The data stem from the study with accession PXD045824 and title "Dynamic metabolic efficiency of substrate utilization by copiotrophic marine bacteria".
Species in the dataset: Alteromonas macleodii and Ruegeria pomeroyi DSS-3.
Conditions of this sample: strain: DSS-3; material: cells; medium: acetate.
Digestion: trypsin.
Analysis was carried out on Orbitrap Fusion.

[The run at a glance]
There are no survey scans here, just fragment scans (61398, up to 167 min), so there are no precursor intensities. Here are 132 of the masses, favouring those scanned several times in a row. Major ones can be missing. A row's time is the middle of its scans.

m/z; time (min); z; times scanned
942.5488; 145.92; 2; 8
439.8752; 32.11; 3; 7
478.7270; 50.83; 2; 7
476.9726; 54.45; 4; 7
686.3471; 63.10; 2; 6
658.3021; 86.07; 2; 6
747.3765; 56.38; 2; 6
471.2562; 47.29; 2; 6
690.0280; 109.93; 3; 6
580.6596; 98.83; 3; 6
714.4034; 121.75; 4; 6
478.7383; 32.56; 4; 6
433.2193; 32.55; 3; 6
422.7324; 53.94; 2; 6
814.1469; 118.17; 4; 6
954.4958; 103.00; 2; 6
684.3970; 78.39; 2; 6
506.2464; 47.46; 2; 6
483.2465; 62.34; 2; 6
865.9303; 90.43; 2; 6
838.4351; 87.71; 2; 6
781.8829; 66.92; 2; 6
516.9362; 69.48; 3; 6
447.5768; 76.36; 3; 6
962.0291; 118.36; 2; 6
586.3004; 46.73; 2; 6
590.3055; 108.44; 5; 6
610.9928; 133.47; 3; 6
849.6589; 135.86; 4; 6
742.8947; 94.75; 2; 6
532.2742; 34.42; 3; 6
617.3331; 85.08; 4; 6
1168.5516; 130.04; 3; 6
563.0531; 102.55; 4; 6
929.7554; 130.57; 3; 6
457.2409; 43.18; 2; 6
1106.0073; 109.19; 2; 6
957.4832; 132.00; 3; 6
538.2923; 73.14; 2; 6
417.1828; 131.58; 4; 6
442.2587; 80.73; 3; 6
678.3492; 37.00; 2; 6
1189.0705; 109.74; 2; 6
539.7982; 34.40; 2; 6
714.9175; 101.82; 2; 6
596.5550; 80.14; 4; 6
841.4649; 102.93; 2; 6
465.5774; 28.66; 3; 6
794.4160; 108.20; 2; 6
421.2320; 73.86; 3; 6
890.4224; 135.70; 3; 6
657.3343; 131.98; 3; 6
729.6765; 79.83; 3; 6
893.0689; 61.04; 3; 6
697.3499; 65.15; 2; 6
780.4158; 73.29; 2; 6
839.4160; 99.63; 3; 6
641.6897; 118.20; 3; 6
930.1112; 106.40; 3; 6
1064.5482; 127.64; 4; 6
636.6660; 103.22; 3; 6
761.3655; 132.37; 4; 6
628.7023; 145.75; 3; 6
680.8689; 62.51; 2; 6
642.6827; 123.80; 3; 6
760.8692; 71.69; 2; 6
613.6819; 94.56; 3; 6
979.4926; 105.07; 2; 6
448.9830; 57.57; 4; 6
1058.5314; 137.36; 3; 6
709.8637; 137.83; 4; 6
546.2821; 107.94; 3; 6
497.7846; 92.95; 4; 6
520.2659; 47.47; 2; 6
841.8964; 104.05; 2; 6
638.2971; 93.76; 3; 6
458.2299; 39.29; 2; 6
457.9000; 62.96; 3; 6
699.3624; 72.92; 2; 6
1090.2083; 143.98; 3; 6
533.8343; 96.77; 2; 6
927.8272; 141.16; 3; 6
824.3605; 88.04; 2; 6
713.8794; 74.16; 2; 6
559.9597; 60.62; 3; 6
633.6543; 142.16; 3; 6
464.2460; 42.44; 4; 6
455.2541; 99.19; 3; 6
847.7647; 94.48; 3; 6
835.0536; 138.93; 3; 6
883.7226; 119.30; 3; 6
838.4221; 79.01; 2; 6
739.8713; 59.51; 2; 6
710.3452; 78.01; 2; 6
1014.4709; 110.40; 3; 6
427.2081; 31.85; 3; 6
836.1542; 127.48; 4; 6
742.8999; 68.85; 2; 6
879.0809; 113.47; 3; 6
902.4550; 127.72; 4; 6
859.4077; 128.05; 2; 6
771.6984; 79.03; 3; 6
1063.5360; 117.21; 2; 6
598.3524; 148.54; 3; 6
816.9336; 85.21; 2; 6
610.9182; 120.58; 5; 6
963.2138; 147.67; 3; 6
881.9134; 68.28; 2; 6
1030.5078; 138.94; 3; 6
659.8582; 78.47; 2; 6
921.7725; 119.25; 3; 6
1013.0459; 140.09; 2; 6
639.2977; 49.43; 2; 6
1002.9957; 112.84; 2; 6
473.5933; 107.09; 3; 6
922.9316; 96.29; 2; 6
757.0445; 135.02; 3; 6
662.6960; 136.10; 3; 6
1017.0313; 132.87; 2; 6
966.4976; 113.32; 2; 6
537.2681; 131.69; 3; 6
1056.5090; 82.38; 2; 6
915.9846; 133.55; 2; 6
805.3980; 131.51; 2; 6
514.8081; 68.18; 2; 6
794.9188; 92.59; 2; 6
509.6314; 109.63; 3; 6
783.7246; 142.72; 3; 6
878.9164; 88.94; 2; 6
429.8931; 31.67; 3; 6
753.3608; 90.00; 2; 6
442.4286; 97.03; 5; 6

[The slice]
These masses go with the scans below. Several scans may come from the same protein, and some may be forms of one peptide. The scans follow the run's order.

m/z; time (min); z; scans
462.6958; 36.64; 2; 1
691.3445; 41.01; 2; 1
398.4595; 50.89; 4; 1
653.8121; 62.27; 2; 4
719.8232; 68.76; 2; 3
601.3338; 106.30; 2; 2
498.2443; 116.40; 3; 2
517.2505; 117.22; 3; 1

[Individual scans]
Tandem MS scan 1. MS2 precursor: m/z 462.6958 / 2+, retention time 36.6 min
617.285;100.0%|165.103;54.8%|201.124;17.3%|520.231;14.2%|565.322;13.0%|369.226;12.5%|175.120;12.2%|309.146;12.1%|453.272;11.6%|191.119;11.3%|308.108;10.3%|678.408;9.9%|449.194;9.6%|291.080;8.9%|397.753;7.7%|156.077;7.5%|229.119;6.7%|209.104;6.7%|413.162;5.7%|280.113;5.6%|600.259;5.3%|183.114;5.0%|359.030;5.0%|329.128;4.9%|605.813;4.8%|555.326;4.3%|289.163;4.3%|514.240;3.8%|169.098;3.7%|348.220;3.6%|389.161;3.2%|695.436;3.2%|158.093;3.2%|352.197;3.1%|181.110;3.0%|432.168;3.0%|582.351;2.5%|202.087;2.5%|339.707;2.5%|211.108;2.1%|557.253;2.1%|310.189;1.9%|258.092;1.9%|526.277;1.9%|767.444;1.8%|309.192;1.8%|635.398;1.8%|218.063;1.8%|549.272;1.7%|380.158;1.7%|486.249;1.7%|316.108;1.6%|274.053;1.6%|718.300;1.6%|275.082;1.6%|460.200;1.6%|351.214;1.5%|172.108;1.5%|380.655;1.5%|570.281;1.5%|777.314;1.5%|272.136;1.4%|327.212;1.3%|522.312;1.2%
Ranking:
#1 FC[Carbamidomethyl]PAC[Carbamidomethyl]GGR	0.99
Source protein: Transcriptional repressor NrdR (nrdR, Q5LSL4)
Marked peaks: 158.09 -> y1-NH3 | 169.10 -> int. PA | 175.12 -> y1 | 258.09 -> int. C[Carbamidomethyl]P | 272.14 -> y3-NH3 | 275.08 -> int. C[Carbamidomethyl]GG | 280.11 -> a2 | 289.16 -> y3 | 308.11 -> b2 | 309.15 -> y6^2+ | 329.13 -> int. C[Carbamidomethyl]PA | 389.16 -> y7^2+ | 432.17 -> y4-NH3 | 449.19 -> y4 | 520.23 -> y5 | 600.26 -> y6-NH3 | 617.29 -> y6 | 777.31 -> y7
Probably mixed in: EVIGRPPR (2+, m/z 462.28): 229.12 -> b2 | 369.23 -> y3 | 555.33 -> b5 | 582.35 -> y5 | 695.44 -> y6

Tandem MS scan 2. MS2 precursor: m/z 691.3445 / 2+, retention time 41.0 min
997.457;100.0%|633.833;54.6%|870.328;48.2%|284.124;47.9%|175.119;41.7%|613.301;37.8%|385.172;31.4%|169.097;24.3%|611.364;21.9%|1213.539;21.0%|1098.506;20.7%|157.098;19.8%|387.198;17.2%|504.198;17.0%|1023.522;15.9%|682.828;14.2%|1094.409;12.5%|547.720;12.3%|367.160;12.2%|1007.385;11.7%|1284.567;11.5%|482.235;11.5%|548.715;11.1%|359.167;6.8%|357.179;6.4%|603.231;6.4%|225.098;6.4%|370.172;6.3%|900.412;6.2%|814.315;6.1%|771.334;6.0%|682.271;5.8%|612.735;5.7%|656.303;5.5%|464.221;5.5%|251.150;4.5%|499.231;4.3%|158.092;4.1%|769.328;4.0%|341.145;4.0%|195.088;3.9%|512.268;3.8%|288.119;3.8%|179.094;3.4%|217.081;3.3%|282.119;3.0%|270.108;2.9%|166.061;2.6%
Ranking:
#1 DSRPAEDHVSIR	0.90
Source protein: Transcriptional repressor NrdR (nrdR, Q5LSL4)
Marked peaks: 158.09 -> y1-NH3 | 175.12 -> y1 | 359.17 -> b3 | 512.27 -> y9^2+ | 611.36 -> y5 | 633.83 -> y11^2+ | 656.30 -> b6 | 682.83 -> prec-NH3^2+ | 771.33 -> b7 | 1023.52 -> y9

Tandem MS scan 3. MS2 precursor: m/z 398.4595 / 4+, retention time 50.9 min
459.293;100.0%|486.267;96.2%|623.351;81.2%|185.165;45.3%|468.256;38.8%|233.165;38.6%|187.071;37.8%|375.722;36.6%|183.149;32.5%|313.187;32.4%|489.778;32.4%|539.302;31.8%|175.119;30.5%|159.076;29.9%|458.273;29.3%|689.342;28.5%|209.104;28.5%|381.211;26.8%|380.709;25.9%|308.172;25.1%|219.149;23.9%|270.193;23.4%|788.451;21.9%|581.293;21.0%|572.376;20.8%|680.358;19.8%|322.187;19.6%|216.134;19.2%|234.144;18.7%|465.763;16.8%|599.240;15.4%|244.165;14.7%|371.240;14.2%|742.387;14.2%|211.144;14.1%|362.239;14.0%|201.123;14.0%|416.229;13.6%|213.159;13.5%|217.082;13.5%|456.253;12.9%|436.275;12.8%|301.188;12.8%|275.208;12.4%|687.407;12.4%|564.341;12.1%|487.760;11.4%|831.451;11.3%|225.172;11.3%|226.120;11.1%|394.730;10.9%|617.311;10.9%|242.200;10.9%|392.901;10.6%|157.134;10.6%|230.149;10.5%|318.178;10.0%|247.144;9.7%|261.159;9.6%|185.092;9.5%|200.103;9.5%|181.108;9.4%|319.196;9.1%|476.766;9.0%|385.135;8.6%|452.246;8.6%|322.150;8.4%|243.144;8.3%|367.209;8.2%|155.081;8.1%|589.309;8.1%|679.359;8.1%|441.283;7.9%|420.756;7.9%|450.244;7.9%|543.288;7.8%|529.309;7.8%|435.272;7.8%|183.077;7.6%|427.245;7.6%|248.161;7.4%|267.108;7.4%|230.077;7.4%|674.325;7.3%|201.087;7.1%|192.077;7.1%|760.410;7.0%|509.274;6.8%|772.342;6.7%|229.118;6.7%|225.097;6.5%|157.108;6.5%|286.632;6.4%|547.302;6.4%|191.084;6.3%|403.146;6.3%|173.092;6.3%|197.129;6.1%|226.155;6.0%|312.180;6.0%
Ranking:
#1 RLESMGETDIPSKK	0.99
Source protein: Transcriptional repressor NrdR (nrdR, Q5LSL4)
Marked peaks: 230.15 -> y4^2+ | 242.20 -> a2 | 270.19 -> b2 | 275.21 -> y2 | 313.19 -> int. PSK | 362.24 -> y3 | 371.24 -> a3 | 394.73 -> y7^2+ | 403.15 -> int. GETD | 441.28 -> y4-H2O | 450.24 -> y8-H2O^2+ | 458.27 -> a4 | 459.29 -> y4 | 468.26 -> b4-H2O | 486.27 -> b4 | 487.76 -> y9^2+ | 572.38 -> y5 | 589.31 -> a5 | 617.31 -> b5 | 674.33 -> b6 | 687.41 -> y6 | 788.45 -> y7

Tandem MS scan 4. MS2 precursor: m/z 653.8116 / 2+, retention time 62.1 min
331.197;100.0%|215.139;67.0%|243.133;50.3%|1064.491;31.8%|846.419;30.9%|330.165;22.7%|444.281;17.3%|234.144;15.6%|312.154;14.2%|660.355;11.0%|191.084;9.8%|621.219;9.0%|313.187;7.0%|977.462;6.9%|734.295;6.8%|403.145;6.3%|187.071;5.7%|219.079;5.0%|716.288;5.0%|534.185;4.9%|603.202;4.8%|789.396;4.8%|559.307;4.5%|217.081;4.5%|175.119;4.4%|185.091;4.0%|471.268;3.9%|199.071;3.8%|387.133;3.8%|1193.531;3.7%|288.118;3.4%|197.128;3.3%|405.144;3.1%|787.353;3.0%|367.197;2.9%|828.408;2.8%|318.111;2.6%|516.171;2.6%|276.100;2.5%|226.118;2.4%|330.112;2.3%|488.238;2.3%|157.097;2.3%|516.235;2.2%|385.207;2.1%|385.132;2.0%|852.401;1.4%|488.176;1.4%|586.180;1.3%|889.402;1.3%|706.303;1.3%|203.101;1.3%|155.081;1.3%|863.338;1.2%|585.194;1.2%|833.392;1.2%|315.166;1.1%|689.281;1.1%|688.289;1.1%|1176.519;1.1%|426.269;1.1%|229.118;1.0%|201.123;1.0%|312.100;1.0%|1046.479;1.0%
Ranking:
#1 LESMGETDIPSK	0.99
Source protein: Transcriptional repressor NrdR (nrdR, Q5LSL4)
Marked peaks: 157.10 -> int. PS-CO | 185.09 -> int. PS | 187.07 -> int. GE | 191.08 -> int. SM-CO | 199.07 -> int. ES-H2O | 201.12 -> int. DI-CO | 215.14 -> a2 | 217.08 -> int. ES | 219.08 -> int. SM | 229.12 -> int. DI | 234.14 -> y2 | 243.13 -> b2 | 276.10 -> int. SMG | 288.12 -> int. GET | 312.15 -> b3-H2O | 313.19 -> y3-H2O | 318.11 -> int. MGE | 330.17 -> b3 | 331.20 -> y3 | 403.15 -> int. GETD | 405.14 -> int. ESMG | 426.27 -> y4-H2O | 444.28 -> y4 | 559.31 -> y5 | 660.36 -> y6 | 789.40 -> y7 | 828.41 -> y8-H2O | 846.42 -> y8 | 863.34 -> b8 | 977.46 -> y9 | 1046.48 -> y10-H2O | 1064.49 -> y10 | 1193.53 -> y11

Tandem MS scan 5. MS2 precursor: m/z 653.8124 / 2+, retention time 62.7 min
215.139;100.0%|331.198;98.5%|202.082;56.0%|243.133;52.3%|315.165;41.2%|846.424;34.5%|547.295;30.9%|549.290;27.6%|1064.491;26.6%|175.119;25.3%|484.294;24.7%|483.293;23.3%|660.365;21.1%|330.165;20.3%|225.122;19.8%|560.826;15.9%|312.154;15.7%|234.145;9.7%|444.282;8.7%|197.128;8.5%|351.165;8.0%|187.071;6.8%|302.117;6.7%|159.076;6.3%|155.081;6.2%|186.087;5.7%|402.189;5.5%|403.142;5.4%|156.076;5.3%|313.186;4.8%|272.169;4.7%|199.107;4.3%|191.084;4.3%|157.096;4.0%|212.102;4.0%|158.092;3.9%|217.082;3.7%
Same precursor as scan 4. Shared peaks include that scan's b2, b3, y2, y3, y4, y8 and y10.
Ranking:
#1 LESMGETDIPSK	0.99
Source protein: Transcriptional repressor NrdR (nrdR, Q5LSL4)
Marked peaks: 159.08 -> int. GE-CO | 187.07 -> int. GE | 215.14 -> a2 | 217.08 -> int. ES | 225.12 -> b2-H2O | 234.15 -> y2 | 243.13 -> b2 | 312.15 -> b3-H2O | 313.19 -> y3-H2O | 330.17 -> b3 | 331.20 -> y3 | 444.28 -> y4 | 846.42 -> y8 | 1064.49 -> y10

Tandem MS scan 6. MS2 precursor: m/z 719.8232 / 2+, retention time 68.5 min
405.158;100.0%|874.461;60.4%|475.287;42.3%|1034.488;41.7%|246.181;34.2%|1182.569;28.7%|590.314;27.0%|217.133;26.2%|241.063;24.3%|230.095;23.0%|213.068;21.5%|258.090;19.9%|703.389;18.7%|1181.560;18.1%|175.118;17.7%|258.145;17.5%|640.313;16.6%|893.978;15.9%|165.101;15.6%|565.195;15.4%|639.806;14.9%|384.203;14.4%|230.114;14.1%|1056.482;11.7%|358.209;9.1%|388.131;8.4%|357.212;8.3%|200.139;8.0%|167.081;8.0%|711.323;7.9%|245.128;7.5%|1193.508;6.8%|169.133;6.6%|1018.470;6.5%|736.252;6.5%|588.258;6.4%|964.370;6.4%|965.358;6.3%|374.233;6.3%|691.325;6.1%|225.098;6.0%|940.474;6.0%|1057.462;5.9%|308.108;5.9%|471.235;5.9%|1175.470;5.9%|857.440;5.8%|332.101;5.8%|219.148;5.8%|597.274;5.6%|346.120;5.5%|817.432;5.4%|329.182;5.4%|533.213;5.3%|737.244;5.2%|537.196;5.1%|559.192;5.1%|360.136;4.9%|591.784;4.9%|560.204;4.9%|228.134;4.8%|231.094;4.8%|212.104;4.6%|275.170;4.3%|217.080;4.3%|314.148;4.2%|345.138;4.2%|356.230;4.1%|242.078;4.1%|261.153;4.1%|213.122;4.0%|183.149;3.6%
Ranking:
#1 C[Carbamidomethyl]PFC[Carbamidomethyl]GNIDTQVK	0.99
Source protein: Transcriptional repressor NrdR (nrdR, Q5LSL4)
Marked peaks: 200.14 -> int. NI-CO | 212.10 -> int. TQ-H2O | 217.08 -> int. DT | 217.13 -> int. PF-CO | 228.13 -> int. NI | 230.10 -> a2 | 230.11 -> int. TQ | 245.13 -> int. PF | 246.18 -> y2 | 258.09 -> b2 | 308.11 -> int. FC[Carbamidomethyl] | 329.18 -> int. TQV | 332.10 -> int. C[Carbamidomethyl]GN | 345.14 -> int. DTQ | 356.23 -> y3-H2O | 357.21 -> y3-NH3 | 374.23 -> y3 | 405.16 -> b3 | 475.29 -> y4 | 537.20 -> a4 | 565.20 -> b4 | 590.31 -> y5 | 639.81 -> y11^2+ | 640.31 -> y11^2+ M+1 | 703.39 -> y6 | 711.32 -> prec-NH3^2+ | 736.25 -> b6 | 817.43 -> y7 | 857.44 -> y8-NH3 | 874.46 -> y8 | 964.37 -> b8 | 1034.49 -> y9 | 1175.47 -> b10-H2O | 1181.56 -> y10

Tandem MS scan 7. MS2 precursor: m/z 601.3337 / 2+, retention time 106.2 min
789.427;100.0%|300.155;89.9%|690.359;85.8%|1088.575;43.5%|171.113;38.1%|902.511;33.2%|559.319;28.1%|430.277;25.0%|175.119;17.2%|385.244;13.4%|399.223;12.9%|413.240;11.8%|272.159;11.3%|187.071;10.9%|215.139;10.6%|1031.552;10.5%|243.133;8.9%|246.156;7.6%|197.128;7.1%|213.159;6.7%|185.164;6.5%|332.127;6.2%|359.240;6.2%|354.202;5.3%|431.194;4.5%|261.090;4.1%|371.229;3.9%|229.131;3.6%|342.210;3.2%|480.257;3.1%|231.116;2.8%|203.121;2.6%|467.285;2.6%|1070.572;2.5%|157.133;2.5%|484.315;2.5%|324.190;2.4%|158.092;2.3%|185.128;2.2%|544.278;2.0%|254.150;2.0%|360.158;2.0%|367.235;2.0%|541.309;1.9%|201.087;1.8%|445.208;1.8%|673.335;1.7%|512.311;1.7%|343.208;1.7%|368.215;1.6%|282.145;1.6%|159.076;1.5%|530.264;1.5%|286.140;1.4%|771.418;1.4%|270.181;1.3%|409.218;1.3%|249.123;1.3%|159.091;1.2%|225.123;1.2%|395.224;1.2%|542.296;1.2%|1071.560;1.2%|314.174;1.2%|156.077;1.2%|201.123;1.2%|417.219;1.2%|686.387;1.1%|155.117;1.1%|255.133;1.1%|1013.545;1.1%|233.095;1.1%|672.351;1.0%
Ranking:
#1 IGEIVMEALAR	0.99
Source protein: Transcriptional repressor NrdR (nrdR, Q5LSL4)
Marked peaks: 157.13 -> int. AL-CO | 158.09 -> y1-NH3 | 159.08 -> int. GE-CO | 171.11 -> b2 | 175.12 -> y1 | 185.13 -> int. AL | 185.16 -> int. IV-CO | 187.07 -> int. GE | 201.09 -> int. EA | 203.12 -> int. VM-CO | 213.16 -> int. IV | 215.14 -> int. EI-CO | 225.12 -> int. EI-H2O | 229.13 -> y2-NH3 | 231.12 -> int. VM | 233.10 -> int. ME-CO | 243.13 -> int. EI | 246.16 -> y2 | 261.09 -> int. ME | 272.16 -> a3 | 282.15 -> b3-H2O | 300.16 -> b3 | 332.13 -> int. MEA | 342.21 -> y3-NH3 | 359.24 -> y3 | 360.16 -> int. VME | 385.24 -> a4 | 399.22 -> int. GEIV | 413.24 -> b4 | 430.28 -> y4 | 431.19 -> int. VMEA | 445.21 -> int. MEAL | 484.32 -> a5 | 512.31 -> b5 | 541.31 -> y5-H2O | 542.30 -> y5-NH3 | 559.32 -> y5 | 672.35 -> y6-H2O | 673.34 -> y6-NH3 | 690.36 -> y6 | 771.42 -> y7-H2O | 789.43 -> y7 | 902.51 -> y8 | 1013.55 -> y9-H2O | 1031.55 -> y9 | 1070.57 -> y10-H2O | 1088.58 -> y10

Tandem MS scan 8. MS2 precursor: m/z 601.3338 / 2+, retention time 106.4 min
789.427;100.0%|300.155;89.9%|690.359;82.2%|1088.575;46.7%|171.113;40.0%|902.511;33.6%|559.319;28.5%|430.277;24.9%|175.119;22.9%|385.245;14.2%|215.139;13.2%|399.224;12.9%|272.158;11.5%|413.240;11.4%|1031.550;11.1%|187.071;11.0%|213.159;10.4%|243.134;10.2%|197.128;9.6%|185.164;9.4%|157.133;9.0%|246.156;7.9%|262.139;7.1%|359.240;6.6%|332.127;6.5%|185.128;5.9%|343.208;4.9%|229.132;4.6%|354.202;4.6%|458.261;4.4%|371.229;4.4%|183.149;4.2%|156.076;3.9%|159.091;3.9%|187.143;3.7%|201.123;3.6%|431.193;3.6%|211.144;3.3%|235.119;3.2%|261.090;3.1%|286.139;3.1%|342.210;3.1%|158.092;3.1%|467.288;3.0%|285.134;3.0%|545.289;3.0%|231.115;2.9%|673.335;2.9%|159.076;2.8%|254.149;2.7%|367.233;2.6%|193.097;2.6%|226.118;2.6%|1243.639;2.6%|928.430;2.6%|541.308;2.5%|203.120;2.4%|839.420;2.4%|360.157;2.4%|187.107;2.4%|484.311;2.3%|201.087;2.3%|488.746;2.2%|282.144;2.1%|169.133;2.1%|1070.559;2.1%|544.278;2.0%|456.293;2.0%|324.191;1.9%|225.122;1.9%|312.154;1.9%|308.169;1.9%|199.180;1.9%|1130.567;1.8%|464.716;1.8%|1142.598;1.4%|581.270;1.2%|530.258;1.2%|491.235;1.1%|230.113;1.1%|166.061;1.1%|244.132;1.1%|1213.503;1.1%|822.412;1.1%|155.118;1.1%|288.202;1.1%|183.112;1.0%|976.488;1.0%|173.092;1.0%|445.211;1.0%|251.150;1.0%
The same precursor as scan 7 and at about the same time. Shared peaks include that scan's y3, y4, y5, y6, y7, y8, y9 and y10.
Ranking:
#1 IGEIVMEALAR	0.99
Source protein: Transcriptional repressor NrdR (nrdR, Q5LSL4)
Marked peaks: 157.13 -> int. AL-CO | 158.09 -> y1-NH3 | 159.08 -> int. GE-CO | 171.11 -> b2 | 173.09 -> int. EA-CO | 175.12 -> y1 | 185.13 -> int. AL | 185.16 -> int. IV-CO | 187.07 -> int. GE | 201.09 -> int. EA | 203.12 -> int. VM-CO | 213.16 -> int. IV | 215.14 -> int. EI-CO | 225.12 -> int. EI-H2O | 229.13 -> y2-NH3 | 231.12 -> int. VM | 243.13 -> int. EI | 246.16 -> y2 | 261.09 -> int. ME | 272.16 -> a3 | 282.14 -> b3-H2O | 300.16 -> b3 | 332.13 -> int. MEA | 342.21 -> y3-NH3 | 359.24 -> y3 | 360.16 -> int. VME | 385.25 -> a4 | 399.22 -> int. GEIV | 413.24 -> b4 | 430.28 -> y4 | 431.19 -> int. VMEA | 445.21 -> int. MEAL | 541.31 -> y5-H2O | 559.32 -> y5 | 673.34 -> y6-NH3 | 690.36 -> y6 | 789.43 -> y7 | 902.51 -> y8 | 1031.55 -> y9 | 1070.56 -> y10-H2O | 1088.58 -> y10

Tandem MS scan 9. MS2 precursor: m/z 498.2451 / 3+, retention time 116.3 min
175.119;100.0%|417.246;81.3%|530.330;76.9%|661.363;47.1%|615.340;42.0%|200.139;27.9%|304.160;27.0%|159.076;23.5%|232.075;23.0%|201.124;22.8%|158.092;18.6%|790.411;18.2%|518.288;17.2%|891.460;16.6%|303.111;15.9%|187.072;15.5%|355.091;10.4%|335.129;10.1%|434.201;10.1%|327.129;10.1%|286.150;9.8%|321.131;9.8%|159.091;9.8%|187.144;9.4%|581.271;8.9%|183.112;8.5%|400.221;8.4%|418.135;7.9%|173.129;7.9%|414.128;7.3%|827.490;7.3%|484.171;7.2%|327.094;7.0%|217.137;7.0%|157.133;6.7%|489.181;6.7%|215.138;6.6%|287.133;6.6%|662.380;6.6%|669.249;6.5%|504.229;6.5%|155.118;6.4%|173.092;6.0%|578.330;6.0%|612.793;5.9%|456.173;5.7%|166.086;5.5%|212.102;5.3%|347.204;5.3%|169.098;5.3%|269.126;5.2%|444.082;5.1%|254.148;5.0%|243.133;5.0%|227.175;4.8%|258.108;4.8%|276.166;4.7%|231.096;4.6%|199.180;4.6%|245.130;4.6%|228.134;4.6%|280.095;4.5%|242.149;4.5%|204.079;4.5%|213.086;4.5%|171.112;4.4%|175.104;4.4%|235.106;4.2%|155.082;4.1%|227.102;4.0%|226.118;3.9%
Ranking:
#1 ADAC[Carbamidomethyl]ALTEMLLER	0.90
Source protein: HTH-type transcriptional regulator BetI (betI, Q5LUG8)
Marked peaks: 158.09 -> y1-NH3 | 159.08 -> a2 | 175.12 -> y1 | 187.07 -> b2 | 187.14 -> int. LT-CO | 199.18 -> int. LL-CO | 204.08 -> int. AC[Carbamidomethyl]-CO | 213.09 -> int. TE-H2O | 215.14 -> int. LT | 217.14 -> int. ML-CO | 227.18 -> int. LL | 231.10 -> int. TE | 232.08 -> int. AC[Carbamidomethyl] | 243.13 -> int. LE | 245.13 -> int. ML | 258.11 -> b3 | 286.15 -> y2-H2O | 287.13 -> y2-NH3 | 303.11 -> int. AC[Carbamidomethyl]A | 304.16 -> y2 | 400.22 -> y3-NH3 | 417.25 -> y3 | 418.14 -> b4 | 489.18 -> b5 | 530.33 -> y4 | 661.36 -> y5 | 790.41 -> y6 | 891.46 -> y7

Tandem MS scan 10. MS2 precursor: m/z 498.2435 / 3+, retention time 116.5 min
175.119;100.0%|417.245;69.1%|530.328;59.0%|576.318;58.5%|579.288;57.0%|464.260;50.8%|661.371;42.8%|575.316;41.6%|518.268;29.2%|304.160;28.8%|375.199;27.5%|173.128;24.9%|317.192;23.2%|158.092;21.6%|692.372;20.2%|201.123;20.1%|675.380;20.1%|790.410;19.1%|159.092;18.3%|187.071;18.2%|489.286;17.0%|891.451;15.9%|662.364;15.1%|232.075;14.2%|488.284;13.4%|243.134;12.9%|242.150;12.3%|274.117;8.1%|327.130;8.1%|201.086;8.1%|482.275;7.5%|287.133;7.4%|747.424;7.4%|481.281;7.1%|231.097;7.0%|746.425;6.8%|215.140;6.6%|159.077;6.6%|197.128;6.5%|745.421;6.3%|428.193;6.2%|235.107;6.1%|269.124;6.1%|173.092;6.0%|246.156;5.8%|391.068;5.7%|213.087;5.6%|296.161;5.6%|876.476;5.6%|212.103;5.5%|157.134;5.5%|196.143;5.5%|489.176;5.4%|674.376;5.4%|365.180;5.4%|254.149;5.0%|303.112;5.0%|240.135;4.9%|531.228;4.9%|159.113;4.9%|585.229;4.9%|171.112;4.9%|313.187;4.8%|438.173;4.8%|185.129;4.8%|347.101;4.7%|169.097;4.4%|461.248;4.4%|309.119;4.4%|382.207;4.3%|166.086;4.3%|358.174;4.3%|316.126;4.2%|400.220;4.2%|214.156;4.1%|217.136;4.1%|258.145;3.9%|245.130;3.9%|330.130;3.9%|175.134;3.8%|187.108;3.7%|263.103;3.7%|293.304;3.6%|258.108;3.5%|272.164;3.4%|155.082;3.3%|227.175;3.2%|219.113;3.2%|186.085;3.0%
Same precursor as scan 9 and at about the same time. Shared peaks include scan 9's b5, y1, y2, y3, y4, y5, y6 and y7.
Ranking:
#1 ADAC[Carbamidomethyl]ALTEMLLER	0.99
Source protein: HTH-type transcriptional regulator BetI (betI, Q5LUG8)
Marked peaks: 158.09 -> y1-NH3 | 159.08 -> a2 | 175.12 -> y1 | 187.07 -> b2 | 258.11 -> b3 | 287.13 -> y2-NH3 | 303.11 -> int. AC[Carbamidomethyl]A | 304.16 -> y2 | 347.10 -> int. DAC[Carbamidomethyl] | 400.22 -> y3-NH3 | 417.25 -> y3 | 489.18 -> b5 | 530.33 -> y4 | 661.37 -> y5 | 790.41 -> y6 | 891.45 -> y7

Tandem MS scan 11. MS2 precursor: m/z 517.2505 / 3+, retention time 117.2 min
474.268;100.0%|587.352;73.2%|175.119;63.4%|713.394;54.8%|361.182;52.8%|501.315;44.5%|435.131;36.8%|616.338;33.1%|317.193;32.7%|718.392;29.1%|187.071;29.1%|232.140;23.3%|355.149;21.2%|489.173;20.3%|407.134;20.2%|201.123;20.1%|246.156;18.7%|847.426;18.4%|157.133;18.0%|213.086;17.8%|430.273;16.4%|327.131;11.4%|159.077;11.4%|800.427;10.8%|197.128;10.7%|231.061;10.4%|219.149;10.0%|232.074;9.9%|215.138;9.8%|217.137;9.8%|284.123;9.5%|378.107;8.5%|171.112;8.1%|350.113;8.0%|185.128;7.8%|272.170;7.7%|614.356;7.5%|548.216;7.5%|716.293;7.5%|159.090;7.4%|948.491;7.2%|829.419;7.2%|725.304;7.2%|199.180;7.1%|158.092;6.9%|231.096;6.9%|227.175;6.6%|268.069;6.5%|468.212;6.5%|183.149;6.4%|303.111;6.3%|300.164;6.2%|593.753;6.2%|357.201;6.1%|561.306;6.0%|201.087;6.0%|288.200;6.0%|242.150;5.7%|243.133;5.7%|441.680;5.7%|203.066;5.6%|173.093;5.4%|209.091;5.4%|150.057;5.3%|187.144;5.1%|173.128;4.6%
Against scan 9, this peptide measures about 57.02 Da heavier. Recurring here: scan 9's b2 and b5. Shifted by that mass: that scan's y1 to 232.14 (y2 here), y2 to 361.18 (y3 here), y3 to 474.27 (y4 here), y4 to 587.35 (y5 here), y5 to 718.39 (y6 here).
Ranking:
#1 ADAC[Carbamidomethyl]ALTEMLLERG	0.99
Source protein: HTH-type transcriptional regulator BetI (betI, Q5LUG8)
Marked peaks: 159.08 -> a2 | 187.07 -> b2 | 232.14 -> y2 | 303.11 -> int. AC[Carbamidomethyl]A | 361.18 -> y3 | 474.27 -> y4 | 489.17 -> b5 | 587.35 -> y5 | 718.39 -> y6 | 829.42 -> y7-H2O | 847.43 -> y7 | 948.49 -> y8

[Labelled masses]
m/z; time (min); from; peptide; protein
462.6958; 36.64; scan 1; FC[Carbamidomethyl]PAC[Carbamidomethyl]GGR; nrdR
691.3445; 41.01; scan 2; DSRPAEDHVSIR; nrdR
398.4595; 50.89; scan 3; RLESMGETDIPSKK; nrdR
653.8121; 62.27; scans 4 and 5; LESMGETDIPSK; nrdR
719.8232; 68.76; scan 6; C[Carbamidomethyl]PFC[Carbamidomethyl]GNIDTQVK; nrdR
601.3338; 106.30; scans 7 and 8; IGEIVMEALAR; nrdR
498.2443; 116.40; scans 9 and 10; ADAC[Carbamidomethyl]ALTEMLLER; betI
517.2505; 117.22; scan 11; ADAC[Carbamidomethyl]ALTEMLLERG; betI

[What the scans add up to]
- Scans 1, 2, 3, 4, 5, 6, 7 and 8: 6 peptides of Transcriptional repressor NrdR (nrdR, Q5LSL4). These scans cover residues 3-26, 30-37 and 94-118 of its 156 residues.
- Scans 9, 10 and 11: 2 peptides of HTH-type transcriptional regulator BetI (betI, Q5LUG8). These scans cover residues 180-193 of its 193 residues.